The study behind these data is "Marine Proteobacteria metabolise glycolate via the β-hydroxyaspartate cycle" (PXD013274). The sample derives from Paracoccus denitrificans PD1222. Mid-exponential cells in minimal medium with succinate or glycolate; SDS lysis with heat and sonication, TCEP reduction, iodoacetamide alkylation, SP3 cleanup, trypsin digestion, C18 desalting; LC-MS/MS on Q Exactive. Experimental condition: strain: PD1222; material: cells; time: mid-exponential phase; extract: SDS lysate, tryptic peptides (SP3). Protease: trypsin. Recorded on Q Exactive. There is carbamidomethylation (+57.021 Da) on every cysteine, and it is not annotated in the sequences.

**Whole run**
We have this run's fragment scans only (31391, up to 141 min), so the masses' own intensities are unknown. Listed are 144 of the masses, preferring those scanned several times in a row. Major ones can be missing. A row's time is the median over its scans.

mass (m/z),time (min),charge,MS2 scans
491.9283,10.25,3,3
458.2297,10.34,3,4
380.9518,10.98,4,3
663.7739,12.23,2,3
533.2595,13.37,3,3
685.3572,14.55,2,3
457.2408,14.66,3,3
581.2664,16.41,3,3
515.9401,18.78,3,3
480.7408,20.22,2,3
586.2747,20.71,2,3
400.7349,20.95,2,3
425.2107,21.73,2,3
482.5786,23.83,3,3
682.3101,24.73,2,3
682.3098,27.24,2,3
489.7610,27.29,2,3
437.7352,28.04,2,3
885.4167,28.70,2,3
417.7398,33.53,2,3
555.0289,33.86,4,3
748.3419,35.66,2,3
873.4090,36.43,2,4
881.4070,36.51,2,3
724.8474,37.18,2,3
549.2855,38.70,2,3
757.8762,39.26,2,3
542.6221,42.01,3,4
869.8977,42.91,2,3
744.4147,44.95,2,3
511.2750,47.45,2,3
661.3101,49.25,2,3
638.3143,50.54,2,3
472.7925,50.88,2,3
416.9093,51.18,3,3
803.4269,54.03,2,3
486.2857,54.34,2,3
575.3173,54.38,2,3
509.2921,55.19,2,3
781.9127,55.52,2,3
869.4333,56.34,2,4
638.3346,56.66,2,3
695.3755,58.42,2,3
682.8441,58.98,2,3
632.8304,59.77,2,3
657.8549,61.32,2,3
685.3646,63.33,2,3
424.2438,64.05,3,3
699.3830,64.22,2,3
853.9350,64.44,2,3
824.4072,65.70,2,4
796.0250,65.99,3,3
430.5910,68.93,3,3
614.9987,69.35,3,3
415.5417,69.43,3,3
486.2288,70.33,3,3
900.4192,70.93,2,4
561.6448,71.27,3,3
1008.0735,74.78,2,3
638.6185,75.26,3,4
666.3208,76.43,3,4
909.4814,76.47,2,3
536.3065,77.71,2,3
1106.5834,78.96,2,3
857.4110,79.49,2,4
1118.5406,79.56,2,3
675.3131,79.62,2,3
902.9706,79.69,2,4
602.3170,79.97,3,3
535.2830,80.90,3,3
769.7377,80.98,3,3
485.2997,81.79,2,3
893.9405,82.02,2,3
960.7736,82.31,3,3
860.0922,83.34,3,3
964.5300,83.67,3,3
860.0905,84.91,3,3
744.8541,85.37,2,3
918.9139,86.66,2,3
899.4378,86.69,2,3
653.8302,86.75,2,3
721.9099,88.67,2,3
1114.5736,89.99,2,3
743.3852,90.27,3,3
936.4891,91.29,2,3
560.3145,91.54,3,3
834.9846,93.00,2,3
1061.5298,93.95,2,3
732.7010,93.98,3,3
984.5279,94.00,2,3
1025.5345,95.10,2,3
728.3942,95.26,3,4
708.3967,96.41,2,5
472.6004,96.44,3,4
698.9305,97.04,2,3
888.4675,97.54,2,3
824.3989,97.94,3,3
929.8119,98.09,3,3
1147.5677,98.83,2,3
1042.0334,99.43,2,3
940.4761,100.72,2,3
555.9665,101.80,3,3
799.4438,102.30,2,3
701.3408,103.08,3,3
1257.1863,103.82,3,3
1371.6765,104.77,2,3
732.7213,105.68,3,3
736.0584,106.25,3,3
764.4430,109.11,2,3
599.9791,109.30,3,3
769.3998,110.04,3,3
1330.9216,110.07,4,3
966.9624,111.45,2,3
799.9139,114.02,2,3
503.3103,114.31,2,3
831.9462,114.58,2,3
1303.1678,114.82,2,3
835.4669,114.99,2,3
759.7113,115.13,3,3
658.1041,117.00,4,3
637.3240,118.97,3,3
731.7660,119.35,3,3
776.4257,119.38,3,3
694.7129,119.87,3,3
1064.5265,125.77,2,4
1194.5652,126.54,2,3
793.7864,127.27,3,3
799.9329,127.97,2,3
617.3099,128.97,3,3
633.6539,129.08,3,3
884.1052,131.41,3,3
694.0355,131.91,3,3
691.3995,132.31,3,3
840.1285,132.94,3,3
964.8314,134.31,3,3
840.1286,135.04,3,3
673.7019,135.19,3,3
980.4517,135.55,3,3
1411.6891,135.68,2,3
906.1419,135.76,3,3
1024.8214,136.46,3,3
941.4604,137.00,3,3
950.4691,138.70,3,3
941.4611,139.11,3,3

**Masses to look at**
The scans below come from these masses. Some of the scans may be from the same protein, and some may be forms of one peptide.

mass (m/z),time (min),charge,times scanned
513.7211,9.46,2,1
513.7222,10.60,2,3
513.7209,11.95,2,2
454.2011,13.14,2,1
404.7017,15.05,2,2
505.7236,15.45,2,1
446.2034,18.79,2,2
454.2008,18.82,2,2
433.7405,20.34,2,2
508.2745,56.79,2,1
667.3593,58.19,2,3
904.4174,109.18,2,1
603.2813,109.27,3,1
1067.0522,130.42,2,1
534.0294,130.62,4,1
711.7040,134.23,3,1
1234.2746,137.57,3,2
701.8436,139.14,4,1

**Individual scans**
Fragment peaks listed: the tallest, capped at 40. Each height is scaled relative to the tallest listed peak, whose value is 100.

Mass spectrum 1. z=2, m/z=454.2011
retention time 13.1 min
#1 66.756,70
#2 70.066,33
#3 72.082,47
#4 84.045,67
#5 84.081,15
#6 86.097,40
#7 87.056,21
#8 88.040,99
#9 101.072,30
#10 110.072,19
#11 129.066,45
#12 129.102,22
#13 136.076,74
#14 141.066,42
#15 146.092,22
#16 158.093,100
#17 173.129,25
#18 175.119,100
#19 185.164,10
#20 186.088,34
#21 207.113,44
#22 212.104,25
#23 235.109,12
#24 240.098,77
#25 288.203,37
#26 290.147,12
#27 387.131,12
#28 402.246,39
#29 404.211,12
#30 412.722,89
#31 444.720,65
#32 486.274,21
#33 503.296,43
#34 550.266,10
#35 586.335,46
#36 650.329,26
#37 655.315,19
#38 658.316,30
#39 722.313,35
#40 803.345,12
Likeliest peptide: NAGDM(+15.99)IDR
Confidence in the match: confident
Not ruled out: none close
Protein: ATP synthase gamma chain (atpG, A1B8N9)
Matched peaks: immonium L/I = 86.097; a1 = 87.056; immonium D = 88.040; a2 = 158.093; y1 = 175.119; b2 = 186.088; y2 = 290.147; y4 = 550.266; y6-CH4SO = 658.316; y6 = 722.313

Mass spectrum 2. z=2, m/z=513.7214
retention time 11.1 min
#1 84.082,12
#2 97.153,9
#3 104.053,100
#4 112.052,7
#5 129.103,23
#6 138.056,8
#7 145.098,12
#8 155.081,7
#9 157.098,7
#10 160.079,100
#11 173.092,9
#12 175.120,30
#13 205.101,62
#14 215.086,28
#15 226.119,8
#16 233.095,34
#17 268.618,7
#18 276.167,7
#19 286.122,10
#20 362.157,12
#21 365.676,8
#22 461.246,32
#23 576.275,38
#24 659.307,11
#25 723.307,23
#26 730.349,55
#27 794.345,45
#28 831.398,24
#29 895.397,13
Likeliest peptide: MTAM(+15.99)DNATR
Confidence in the match: confident
Not ruled out: none close
Protein: ATP synthase gamma chain (atpG, A1B8N9)
Matched peaks: immonium M = 104.053; int TA-CO = 145.098; int TA-H2O = 155.081; int TA = 173.092; y1 = 175.120; a2 = 205.101; b2-H2O = 215.086; b2 = 233.095; y2 = 276.167; b3-H2O = 286.122; y6++ = 362.157; y4 = 461.246; y5 = 576.275; y6-CH4SO = 659.307; y6 = 723.307; y7-CH4SO = 730.349; y7 = 794.345; y8-CH4SO = 831.398; y8 = 895.397

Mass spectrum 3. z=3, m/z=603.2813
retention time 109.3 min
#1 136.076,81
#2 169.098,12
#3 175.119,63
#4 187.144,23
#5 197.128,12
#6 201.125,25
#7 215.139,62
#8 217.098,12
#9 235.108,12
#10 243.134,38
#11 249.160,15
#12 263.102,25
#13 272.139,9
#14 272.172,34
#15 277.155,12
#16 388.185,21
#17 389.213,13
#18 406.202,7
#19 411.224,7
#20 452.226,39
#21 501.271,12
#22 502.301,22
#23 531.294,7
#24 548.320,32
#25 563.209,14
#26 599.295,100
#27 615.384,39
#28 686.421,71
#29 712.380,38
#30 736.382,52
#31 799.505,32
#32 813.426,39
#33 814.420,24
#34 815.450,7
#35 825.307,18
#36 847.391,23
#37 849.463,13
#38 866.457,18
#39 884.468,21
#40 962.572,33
Likeliest peptide: FDNGEFDVATLFYNR
Confidence in the match: confident
Not ruled out: none close
Protein: ATP synthase gamma chain (atpG, A1B8N9)
Matched peaks: immonium Y = 136.076; y1 = 175.119; int TL-CO = 187.144; int TL-H2O = 197.128; int TL = 215.139; a2 = 235.108; b2 = 263.102; y2-NH3 = 272.139; y3 = 452.226; b5 = 563.209; y4 = 599.295; y5 = 712.380; y6 = 813.426; b7 = 825.307; y7-H2O = 866.457; y7 = 884.468
Apparently also in the isolation window: ELYLALLVDR/2 at m/z 602.85, with b2 = 243.134; y3 = 389.213; y4 = 502.301; y5 = 615.384; y6 = 686.421; y7 = 799.505; y8 = 962.572

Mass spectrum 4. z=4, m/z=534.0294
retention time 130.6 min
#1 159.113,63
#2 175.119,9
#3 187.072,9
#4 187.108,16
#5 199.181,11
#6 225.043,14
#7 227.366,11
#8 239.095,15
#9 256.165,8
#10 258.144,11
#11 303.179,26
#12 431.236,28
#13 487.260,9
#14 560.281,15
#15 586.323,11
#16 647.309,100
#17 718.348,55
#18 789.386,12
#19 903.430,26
Likeliest peptide: SVATQVFAALLENAASEQGAR
Confidence in the match: confident
Not ruled out: none close
Protein: ATP synthase gamma chain (atpG, A1B8N9)
Matched peaks: a2 = 159.113; y1 = 175.119; b2 = 187.108; int AAL = 256.165; b3 = 258.144; y3 = 303.179; y4 = 431.236; y5 = 560.281; b6 = 586.323; y6 = 647.309; y7 = 718.348; y8 = 789.386; y9 = 903.430

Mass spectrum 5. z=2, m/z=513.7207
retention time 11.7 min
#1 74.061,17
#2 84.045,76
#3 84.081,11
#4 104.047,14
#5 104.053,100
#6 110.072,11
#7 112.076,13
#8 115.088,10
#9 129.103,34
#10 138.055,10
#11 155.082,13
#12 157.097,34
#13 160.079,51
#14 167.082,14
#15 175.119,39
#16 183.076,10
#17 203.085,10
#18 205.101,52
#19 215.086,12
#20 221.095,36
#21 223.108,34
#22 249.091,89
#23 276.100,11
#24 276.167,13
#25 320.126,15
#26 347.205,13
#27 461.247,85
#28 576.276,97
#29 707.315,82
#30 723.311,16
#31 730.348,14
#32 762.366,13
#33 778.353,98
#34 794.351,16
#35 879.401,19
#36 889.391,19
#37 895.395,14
The same precursor as scan 2. A modification may sit on another residue here, which would move the fragments between the two sites. Recurring here: scan 2's y1, y2, y4 and y5.
Likeliest peptide: M(+15.99)TAMDNATR
Confidence in the match: confident
Not ruled out: none close
Protein: ATP synthase gamma chain (atpG, A1B8N9)
Matched peaks: immonium T = 74.061; immonium M = 104.053; y1 = 175.119; int AM = 203.085; a2 = 221.095; b2 = 249.091; y2 = 276.167; b3 = 320.126; y3 = 347.205; y4 = 461.247; y5 = 576.276; y6 = 707.315; y7 = 778.353; y8 = 879.401

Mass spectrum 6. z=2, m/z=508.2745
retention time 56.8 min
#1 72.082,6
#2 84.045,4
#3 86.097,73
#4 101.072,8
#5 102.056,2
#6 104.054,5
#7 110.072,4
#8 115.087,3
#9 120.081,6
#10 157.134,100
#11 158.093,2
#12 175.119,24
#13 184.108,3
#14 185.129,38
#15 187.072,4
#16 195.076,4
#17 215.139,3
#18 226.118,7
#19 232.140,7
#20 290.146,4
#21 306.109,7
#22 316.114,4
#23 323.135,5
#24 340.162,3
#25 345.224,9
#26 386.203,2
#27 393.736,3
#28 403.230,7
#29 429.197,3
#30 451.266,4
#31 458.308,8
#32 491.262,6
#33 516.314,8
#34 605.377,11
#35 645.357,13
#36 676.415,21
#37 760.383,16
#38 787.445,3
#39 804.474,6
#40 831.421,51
Likeliest peptide: AIADEILDR
Confidence in the match: confident
Not ruled out: none close
Protein: ATP synthase gamma chain (atpG, A1B8N9)
Matched peaks: immonium E-H2O = 84.045; immonium L/I = 86.097; immonium E = 102.056; a2 = 157.134; y1-NH3 = 158.093; y1 = 175.119; b2 = 185.129; int AD = 187.072; y2 = 290.146; int ADE = 316.114; y3-NH3 = 386.203; y3 = 403.230; int IADE = 429.197; y4 = 516.314; y5 = 645.357; y6 = 760.383; y7 = 831.421

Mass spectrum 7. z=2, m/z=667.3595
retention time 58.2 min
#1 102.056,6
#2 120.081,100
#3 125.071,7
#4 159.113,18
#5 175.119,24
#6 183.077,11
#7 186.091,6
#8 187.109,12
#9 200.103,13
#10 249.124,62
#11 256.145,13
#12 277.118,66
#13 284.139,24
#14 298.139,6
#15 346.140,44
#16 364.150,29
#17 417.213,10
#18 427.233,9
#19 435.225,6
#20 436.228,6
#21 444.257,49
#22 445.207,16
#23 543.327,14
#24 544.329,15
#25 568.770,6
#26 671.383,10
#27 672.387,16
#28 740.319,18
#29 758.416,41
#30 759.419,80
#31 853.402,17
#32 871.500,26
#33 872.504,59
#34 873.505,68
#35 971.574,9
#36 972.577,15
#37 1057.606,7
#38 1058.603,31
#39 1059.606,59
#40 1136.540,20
Likeliest peptide: FESVISQVPTAR
Confidence in the match: confident
Not ruled out: none close
Protein: ATP synthase gamma chain (atpG, A1B8N9)
Matched peaks: immonium E = 102.056; immonium F = 120.081; int SV-CO = 159.113; y1 = 175.119; int SV = 187.109; a2 = 249.124; b2 = 277.118; b3-H2O = 346.140; b3 = 364.150; y4-NH3 = 427.233; y4 = 444.257; b4-H2O = 445.207; y5 = 543.327; y6 = 671.383; y7 = 758.416; y8 = 871.500; y10 = 1057.606

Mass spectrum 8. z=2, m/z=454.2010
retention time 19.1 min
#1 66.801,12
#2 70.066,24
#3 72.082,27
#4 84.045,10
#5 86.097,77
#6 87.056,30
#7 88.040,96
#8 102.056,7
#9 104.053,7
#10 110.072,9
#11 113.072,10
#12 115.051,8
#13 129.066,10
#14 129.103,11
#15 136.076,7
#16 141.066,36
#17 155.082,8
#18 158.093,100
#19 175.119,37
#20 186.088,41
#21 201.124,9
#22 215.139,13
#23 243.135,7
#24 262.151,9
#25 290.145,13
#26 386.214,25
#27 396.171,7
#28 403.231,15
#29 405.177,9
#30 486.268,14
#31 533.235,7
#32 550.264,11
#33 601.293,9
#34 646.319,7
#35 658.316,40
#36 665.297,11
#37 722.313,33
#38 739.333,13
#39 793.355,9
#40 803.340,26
Same precursor as scan 1, but 6 min later. The peaks in common include that scan's b2, y1, y2, y4 and y6.
Likeliest peptide: NAGDM(+15.99)IDR
Confidence in the match: confident
Not ruled out: none close
Protein: ATP synthase gamma chain (atpG, A1B8N9)
Matched peaks: immonium L/I = 86.097; a1 = 87.056; immonium D = 88.040; immonium M = 104.053; int AG = 129.066; a2 = 158.093; y1 = 175.119; b2 = 186.088; y2 = 290.145; y3 = 403.231; y4-CH4SO = 486.268; y4-NH3 = 533.235; y4 = 550.264; y5-CH4SO = 601.293; y6-CH4SO = 658.316; y5 = 665.297; y6 = 722.313; y7 = 793.355

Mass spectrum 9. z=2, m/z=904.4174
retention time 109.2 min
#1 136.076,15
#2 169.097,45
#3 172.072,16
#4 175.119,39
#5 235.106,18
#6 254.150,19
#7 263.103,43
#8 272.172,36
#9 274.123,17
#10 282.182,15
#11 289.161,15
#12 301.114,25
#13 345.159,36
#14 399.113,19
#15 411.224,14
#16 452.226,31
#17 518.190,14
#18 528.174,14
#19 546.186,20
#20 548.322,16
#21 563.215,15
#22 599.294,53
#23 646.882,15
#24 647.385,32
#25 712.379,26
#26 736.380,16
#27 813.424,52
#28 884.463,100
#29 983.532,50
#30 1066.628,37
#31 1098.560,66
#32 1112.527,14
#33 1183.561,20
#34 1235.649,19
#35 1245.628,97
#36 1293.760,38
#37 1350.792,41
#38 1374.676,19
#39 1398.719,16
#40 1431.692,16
The same neutral mass as scan 3, at another charge and at about the same time. The peaks in common include scan 3's b2, b5, y1, y3, y4, y5, y6 and y7.
Likeliest peptide: FDNGEFDVATLFYNR
Confidence in the match: confident
Not ruled out: none close
Protein: ATP synthase gamma chain (atpG, A1B8N9)
Matched peaks: immonium Y = 136.076; int NG = 172.072; y1 = 175.119; a2 = 235.106; b2 = 263.103; y2 = 289.161; int NGE = 301.114; y3 = 452.226; b5-NH3 = 546.186; b5 = 563.215; y4 = 599.294; y5 = 712.379; y6 = 813.424; y7 = 884.463; y8 = 983.532; y9 = 1098.560; y10 = 1245.628; y11 = 1374.676; y12 = 1431.692

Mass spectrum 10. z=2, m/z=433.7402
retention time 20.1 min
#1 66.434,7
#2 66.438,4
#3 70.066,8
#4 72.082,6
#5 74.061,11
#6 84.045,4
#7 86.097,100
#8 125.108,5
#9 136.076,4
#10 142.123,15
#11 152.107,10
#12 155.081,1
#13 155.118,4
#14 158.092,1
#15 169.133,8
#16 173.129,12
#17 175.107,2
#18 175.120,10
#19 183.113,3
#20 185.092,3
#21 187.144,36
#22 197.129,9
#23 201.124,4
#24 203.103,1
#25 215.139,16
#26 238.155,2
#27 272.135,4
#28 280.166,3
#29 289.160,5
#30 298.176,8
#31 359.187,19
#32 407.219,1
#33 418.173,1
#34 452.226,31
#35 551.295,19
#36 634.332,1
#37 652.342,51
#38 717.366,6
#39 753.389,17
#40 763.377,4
Likeliest peptide: LTTVYNR
Confidence in the match: confident
Not ruled out: none close
Protein: ATP synthase gamma chain (atpG, A1B8N9)
Matched peaks: immonium V = 72.082; immonium T = 74.061; immonium L/I = 86.097; immonium Y = 136.076; y1-NH3 = 158.092; int TV-CO = 173.129; int TT-CO = 175.107; y1 = 175.120; int TV-H2O = 183.113; int TT-H2O = 185.092; a2 = 187.144; b2-H2O = 197.129; int TV = 201.124; int TT = 203.103; b2 = 215.139; y2-NH3 = 272.135; y2 = 289.160; b3-H2O = 298.176; y3 = 452.226; y4 = 551.295; y5-H2O = 634.332; y5 = 652.342; y6 = 753.389

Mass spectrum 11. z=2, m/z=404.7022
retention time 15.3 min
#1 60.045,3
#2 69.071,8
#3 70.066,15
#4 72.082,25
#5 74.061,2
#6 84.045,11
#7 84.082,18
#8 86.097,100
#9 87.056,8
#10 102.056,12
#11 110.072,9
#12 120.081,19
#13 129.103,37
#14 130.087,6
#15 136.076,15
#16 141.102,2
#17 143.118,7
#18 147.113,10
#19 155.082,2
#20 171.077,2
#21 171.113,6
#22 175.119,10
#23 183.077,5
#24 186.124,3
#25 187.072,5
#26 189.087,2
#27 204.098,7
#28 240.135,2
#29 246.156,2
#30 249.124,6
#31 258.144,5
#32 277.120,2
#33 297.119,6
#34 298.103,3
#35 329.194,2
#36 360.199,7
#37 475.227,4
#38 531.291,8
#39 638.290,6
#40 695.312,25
Likeliest peptide: IGYDNAR
Confidence in the match: confident
Not ruled out: none close
Protein: ATP synthase gamma chain (atpG, A1B8N9)
Matched peaks: immonium L/I = 86.097; immonium N = 87.056; immonium Y = 136.076; a2 = 143.118; b2 = 171.113; y1 = 175.119; y2 = 246.156; y3 = 360.199; y4 = 475.227; y5 = 638.290; y6 = 695.312

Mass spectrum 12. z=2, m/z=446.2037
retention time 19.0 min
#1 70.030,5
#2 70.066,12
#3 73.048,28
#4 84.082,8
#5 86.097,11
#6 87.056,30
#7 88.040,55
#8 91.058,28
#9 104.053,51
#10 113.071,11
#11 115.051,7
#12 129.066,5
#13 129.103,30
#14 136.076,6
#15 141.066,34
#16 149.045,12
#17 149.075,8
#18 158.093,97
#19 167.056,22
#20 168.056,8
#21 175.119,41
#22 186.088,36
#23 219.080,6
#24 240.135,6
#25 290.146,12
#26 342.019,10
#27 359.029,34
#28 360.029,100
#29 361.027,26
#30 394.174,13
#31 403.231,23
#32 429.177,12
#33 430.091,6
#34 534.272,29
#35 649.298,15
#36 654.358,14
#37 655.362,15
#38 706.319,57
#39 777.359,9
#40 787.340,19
Compared with scan 8, the neutral mass is about 15.99 Da lighter. Shared peaks include scan 8's b2, y1, y2 and y3. Moved by the same mass: that scan's y4 to 534.272, y5 to 649.298, y6 to 706.319, y7 to 777.359.
Likeliest peptide: NAGDMIDR
Confidence in the match: confident
Not ruled out: none close
Protein: ATP synthase gamma chain (atpG, A1B8N9)
Matched peaks: immonium L/I = 86.097; a1 = 87.056; immonium D = 88.040; immonium M = 104.053; int AG = 129.066; a2 = 158.093; y1 = 175.119; b2 = 186.088; y2 = 290.146; y3 = 403.231; y4 = 534.272; y5 = 649.298; y6 = 706.319; y7 = 777.359

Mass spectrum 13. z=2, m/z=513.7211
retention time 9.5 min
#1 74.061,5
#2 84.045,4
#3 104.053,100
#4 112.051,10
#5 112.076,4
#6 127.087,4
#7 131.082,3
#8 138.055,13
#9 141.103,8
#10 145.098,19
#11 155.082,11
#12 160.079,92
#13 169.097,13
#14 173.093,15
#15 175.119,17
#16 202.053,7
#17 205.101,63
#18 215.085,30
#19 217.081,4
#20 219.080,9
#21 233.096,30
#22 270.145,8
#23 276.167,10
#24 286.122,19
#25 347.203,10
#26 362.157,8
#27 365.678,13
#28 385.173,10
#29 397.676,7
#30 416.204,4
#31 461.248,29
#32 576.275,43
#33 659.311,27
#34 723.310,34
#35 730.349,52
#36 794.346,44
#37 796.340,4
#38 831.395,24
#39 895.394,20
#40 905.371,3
Same precursor as scan 2, but 2 min earlier. Shared peaks include scan 2's y1, y2, y4, y5, y6, y6++, y7 and y8.
Likeliest peptide: MTAM(+15.99)DNATR
Confidence in the match: confident
Not ruled out: none close
Protein: ATP synthase gamma chain (atpG, A1B8N9)
Matched peaks: immonium T = 74.061; immonium M = 104.053; int TA-CO = 145.098; int TA-H2O = 155.082; int TA = 173.093; y1 = 175.119; a2 = 205.101; b2-H2O = 215.085; int AM(+15.99) = 219.080; b2 = 233.096; y2 = 276.167; b3-H2O = 286.122; y3 = 347.203; y6++ = 362.157; y7-CH4SO++ = 365.678; y7++ = 397.676; y4 = 461.248; y5 = 576.275; y6-CH4SO = 659.311; y6 = 723.310; y7-CH4SO = 730.349; y7 = 794.346; y8-CH4SO = 831.395; y8 = 895.394

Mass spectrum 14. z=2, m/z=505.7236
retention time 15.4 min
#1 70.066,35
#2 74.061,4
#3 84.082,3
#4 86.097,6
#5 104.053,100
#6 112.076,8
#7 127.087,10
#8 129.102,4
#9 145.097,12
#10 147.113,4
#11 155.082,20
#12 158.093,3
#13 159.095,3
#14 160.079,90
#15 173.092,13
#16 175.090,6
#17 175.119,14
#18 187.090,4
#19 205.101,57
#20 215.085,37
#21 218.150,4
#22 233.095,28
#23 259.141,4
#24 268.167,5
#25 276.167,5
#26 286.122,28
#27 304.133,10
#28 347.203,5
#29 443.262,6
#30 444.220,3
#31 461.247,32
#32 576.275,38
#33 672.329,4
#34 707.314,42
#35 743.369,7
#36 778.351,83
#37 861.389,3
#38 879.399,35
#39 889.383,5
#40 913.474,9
Against scan 5, the neutral mass is about 15.99 Da lighter. Recurring here: scan 5's y1, y2, y3, y4, y5, y6, y7 and y8. Shifted by that mass: scan 5's b2 to 233.095, b3 to 304.133.
Likeliest peptide: MTAMDNATR
Confidence in the match: confident
Not ruled out: none close
Protein: ATP synthase gamma chain (atpG, A1B8N9)
Matched peaks: immonium T = 74.061; immonium M = 104.053; int TA-CO = 145.097; int TA-H2O = 155.082; y1-NH3 = 158.093; int TA = 173.092; y1 = 175.119; a2 = 205.101; b2-H2O = 215.085; b2 = 233.095; y2-NH3 = 259.141; y2 = 276.167; b3-H2O = 286.122; b3 = 304.133; y3 = 347.203; y4-NH3 = 444.220; y4 = 461.247; y5 = 576.275; y6 = 707.314; y7 = 778.351; y8-H2O = 861.389; y8 = 879.399

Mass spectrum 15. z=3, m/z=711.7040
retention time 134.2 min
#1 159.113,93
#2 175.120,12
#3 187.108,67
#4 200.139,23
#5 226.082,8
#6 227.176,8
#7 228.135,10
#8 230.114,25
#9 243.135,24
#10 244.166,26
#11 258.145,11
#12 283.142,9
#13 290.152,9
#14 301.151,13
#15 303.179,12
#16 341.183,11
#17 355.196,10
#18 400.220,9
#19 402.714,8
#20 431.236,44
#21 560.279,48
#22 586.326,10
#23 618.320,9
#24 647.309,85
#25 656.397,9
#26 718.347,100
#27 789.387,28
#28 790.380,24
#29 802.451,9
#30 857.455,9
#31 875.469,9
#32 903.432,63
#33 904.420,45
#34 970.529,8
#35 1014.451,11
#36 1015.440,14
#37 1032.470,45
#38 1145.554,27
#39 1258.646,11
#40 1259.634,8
The same neutral mass as scan 4, at another charge, but 4 min later. The peaks in common include that scan's y1, y3, y4, y5, y6, y7, y8 and y9.
Likeliest peptide: SVATQVFAALLENAASEQGAR
Confidence in the match: confident
Not ruled out: none close
Protein: ATP synthase gamma chain (atpG, A1B8N9)
Matched peaks: a2 = 159.113; y1 = 175.120; b2 = 187.108; int QV-CO = 200.139; int LL = 227.176; int QV = 228.135; int TQ = 230.114; int LE = 243.135; b3 = 258.145; int ATQ-H2O = 283.142; int FAA = 290.152; int ATQ = 301.151; y3 = 303.179; b4-H2O = 341.183; int VATQ = 400.220; y4 = 431.236; y5 = 560.279; b6 = 586.326; y6 = 647.309; y7 = 718.347; y8 = 789.387; b9-H2O = 857.455; b9 = 875.469; y9 = 903.432; b10-H2O = 970.529; y10-H2O = 1014.451; y10-NH3 = 1015.440; y10 = 1032.470; y11 = 1145.554; y12 = 1258.646

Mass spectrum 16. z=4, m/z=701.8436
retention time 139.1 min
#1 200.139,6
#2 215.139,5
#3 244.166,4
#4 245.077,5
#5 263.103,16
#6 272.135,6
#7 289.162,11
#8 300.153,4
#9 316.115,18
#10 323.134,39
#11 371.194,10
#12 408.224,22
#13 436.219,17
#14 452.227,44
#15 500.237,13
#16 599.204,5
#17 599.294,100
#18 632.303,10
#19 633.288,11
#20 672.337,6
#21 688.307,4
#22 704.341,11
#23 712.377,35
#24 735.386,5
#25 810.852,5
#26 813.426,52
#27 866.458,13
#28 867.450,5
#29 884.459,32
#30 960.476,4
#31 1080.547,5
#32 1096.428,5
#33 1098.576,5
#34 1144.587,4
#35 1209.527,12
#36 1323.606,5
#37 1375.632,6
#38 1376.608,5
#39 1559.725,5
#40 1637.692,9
Against scan 3, the neutral mass is about 996.52 Da heavier. The peaks in common include scan 3's y3, y4, y5, y6 and y7. Shifted by that mass: scan 3's b5 to 1559.725 (b14 here).
Likeliest peptide: AIADEILDRFDNGEFDVATLFYNR
Confidence in the match: fairly confident
Not ruled out: none close
Protein: ATP synthase gamma chain (atpG, A1B8N9)
Matched peaks: int TL = 215.139; int DE = 245.077; int FD = 263.103; y2-NH3 = 272.135; y2 = 289.162; y4++ = 300.153; int ADE = 316.115; b4 = 371.194; y3 = 452.227; b5 = 500.237; y4 = 599.294; y5 = 712.377; y6 = 813.426; y7-H2O = 866.458; y7-NH3 = 867.450; y7 = 884.459; y9-H2O = 1080.547; y9 = 1098.576; b10 = 1144.587; b14 = 1559.725

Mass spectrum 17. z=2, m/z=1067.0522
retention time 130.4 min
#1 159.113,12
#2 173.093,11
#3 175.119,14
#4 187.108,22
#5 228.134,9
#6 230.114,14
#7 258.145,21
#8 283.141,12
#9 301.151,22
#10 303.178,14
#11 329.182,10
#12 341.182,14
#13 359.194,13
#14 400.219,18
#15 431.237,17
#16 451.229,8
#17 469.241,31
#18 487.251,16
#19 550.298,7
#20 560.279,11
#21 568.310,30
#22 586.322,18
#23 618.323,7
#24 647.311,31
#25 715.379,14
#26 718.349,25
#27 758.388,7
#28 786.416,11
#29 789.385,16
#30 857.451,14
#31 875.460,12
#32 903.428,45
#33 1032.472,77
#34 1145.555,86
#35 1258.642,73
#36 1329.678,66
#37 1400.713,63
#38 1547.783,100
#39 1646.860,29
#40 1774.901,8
Same neutral mass as scan 15, at another charge, but 4 min earlier. The peaks in common include scan 15's y5, y6, y7, y8, y9, y10, y11 and y12.
Likeliest peptide: SVATQVFAALLENAASEQGAR
Confidence in the match: confident
Not ruled out: none close
Protein: ATP synthase gamma chain (atpG, A1B8N9)
Matched peaks: a2 = 159.113; int AT = 173.093; y1 = 175.119; b2 = 187.108; int QV = 228.134; int TQ = 230.114; b3 = 258.145; int ATQ-H2O = 283.141; int ATQ = 301.151; y3 = 303.178; int TQV = 329.182; b4-H2O = 341.182; b4 = 359.194; int VATQ = 400.219; y4 = 431.237; b5-H2O = 469.241; b5 = 487.251; y5 = 560.279; b6-H2O = 568.310; b6 = 586.322; y6 = 647.311; b7-H2O = 715.379; y7 = 718.349; b8-H2O = 786.416; y8 = 789.385; b9-H2O = 857.451; b9 = 875.460; y9 = 903.428; y10 = 1032.472; y11 = 1145.555; y12 = 1258.642; y13 = 1329.678; y14 = 1400.713; y15 = 1547.783; y16 = 1646.860; y17 = 1774.901

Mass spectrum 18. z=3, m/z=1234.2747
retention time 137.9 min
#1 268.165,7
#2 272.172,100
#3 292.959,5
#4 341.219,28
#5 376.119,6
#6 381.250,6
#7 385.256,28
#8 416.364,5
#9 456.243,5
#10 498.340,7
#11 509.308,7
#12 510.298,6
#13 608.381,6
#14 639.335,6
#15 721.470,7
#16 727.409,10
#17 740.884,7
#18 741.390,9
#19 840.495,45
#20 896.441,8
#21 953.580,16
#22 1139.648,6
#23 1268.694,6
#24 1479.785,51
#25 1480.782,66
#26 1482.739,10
Likeliest peptide: QVIPAVIEEGEAGASSLYDYEPDENAILNDLLPR
Confidence in the match: fairly confident
Not ruled out: none close
Protein: ATP synthase gamma chain (atpG, A1B8N9)
Matched peaks: int PAV = 268.165; y2 = 272.172; b3 = 341.219; int VIPA = 381.250; y3 = 385.256; int ILND = 456.243; y4 = 498.340; b5 = 509.308; b6 = 608.381; int PAVIEE = 639.335; y6 = 727.409; y7 = 840.495; y8 = 953.580; y13 = 1479.785; y13 isotope = 1480.782

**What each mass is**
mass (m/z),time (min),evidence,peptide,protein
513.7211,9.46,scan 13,MTAM(+15.99)DNATR,atpG
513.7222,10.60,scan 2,MTAM(+15.99)DNATR,atpG
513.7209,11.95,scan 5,M(+15.99)TAMDNATR,atpG
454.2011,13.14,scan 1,NAGDM(+15.99)IDR,atpG
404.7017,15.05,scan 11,IGYDNAR,atpG
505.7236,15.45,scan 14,MTAMDNATR,atpG
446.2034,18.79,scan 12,NAGDMIDR,atpG
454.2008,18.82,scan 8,NAGDM(+15.99)IDR,atpG
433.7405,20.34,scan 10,LTTVYNR,atpG
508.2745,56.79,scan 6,AIADEILDR,atpG
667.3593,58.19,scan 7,FESVISQVPTAR,atpG
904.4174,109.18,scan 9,FDNGEFDVATLFYNR,atpG
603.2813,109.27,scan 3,FDNGEFDVATLFYNR,atpG
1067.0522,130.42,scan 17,SVATQVFAALLENAASEQGAR,atpG
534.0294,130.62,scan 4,SVATQVFAALLENAASEQGAR,atpG
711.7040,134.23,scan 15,SVATQVFAALLENAASEQGAR,atpG
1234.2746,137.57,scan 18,QVIPAVIEEGEAGASSLYDYEPDENAILNDLLPR,atpG
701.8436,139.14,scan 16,AIADEILDRFDNGEFDVATLFYNR,atpG

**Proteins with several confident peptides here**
- Scans 1, 2, 3, 4, 5, 6, 7, 8, 9, 10, 11, 12, 13, 14, 15, 16, 17 and 18: 10 peptides of ATP synthase gamma chain (atpG, A1B8N9). These scans cover residues 149-270 of its 290 residues.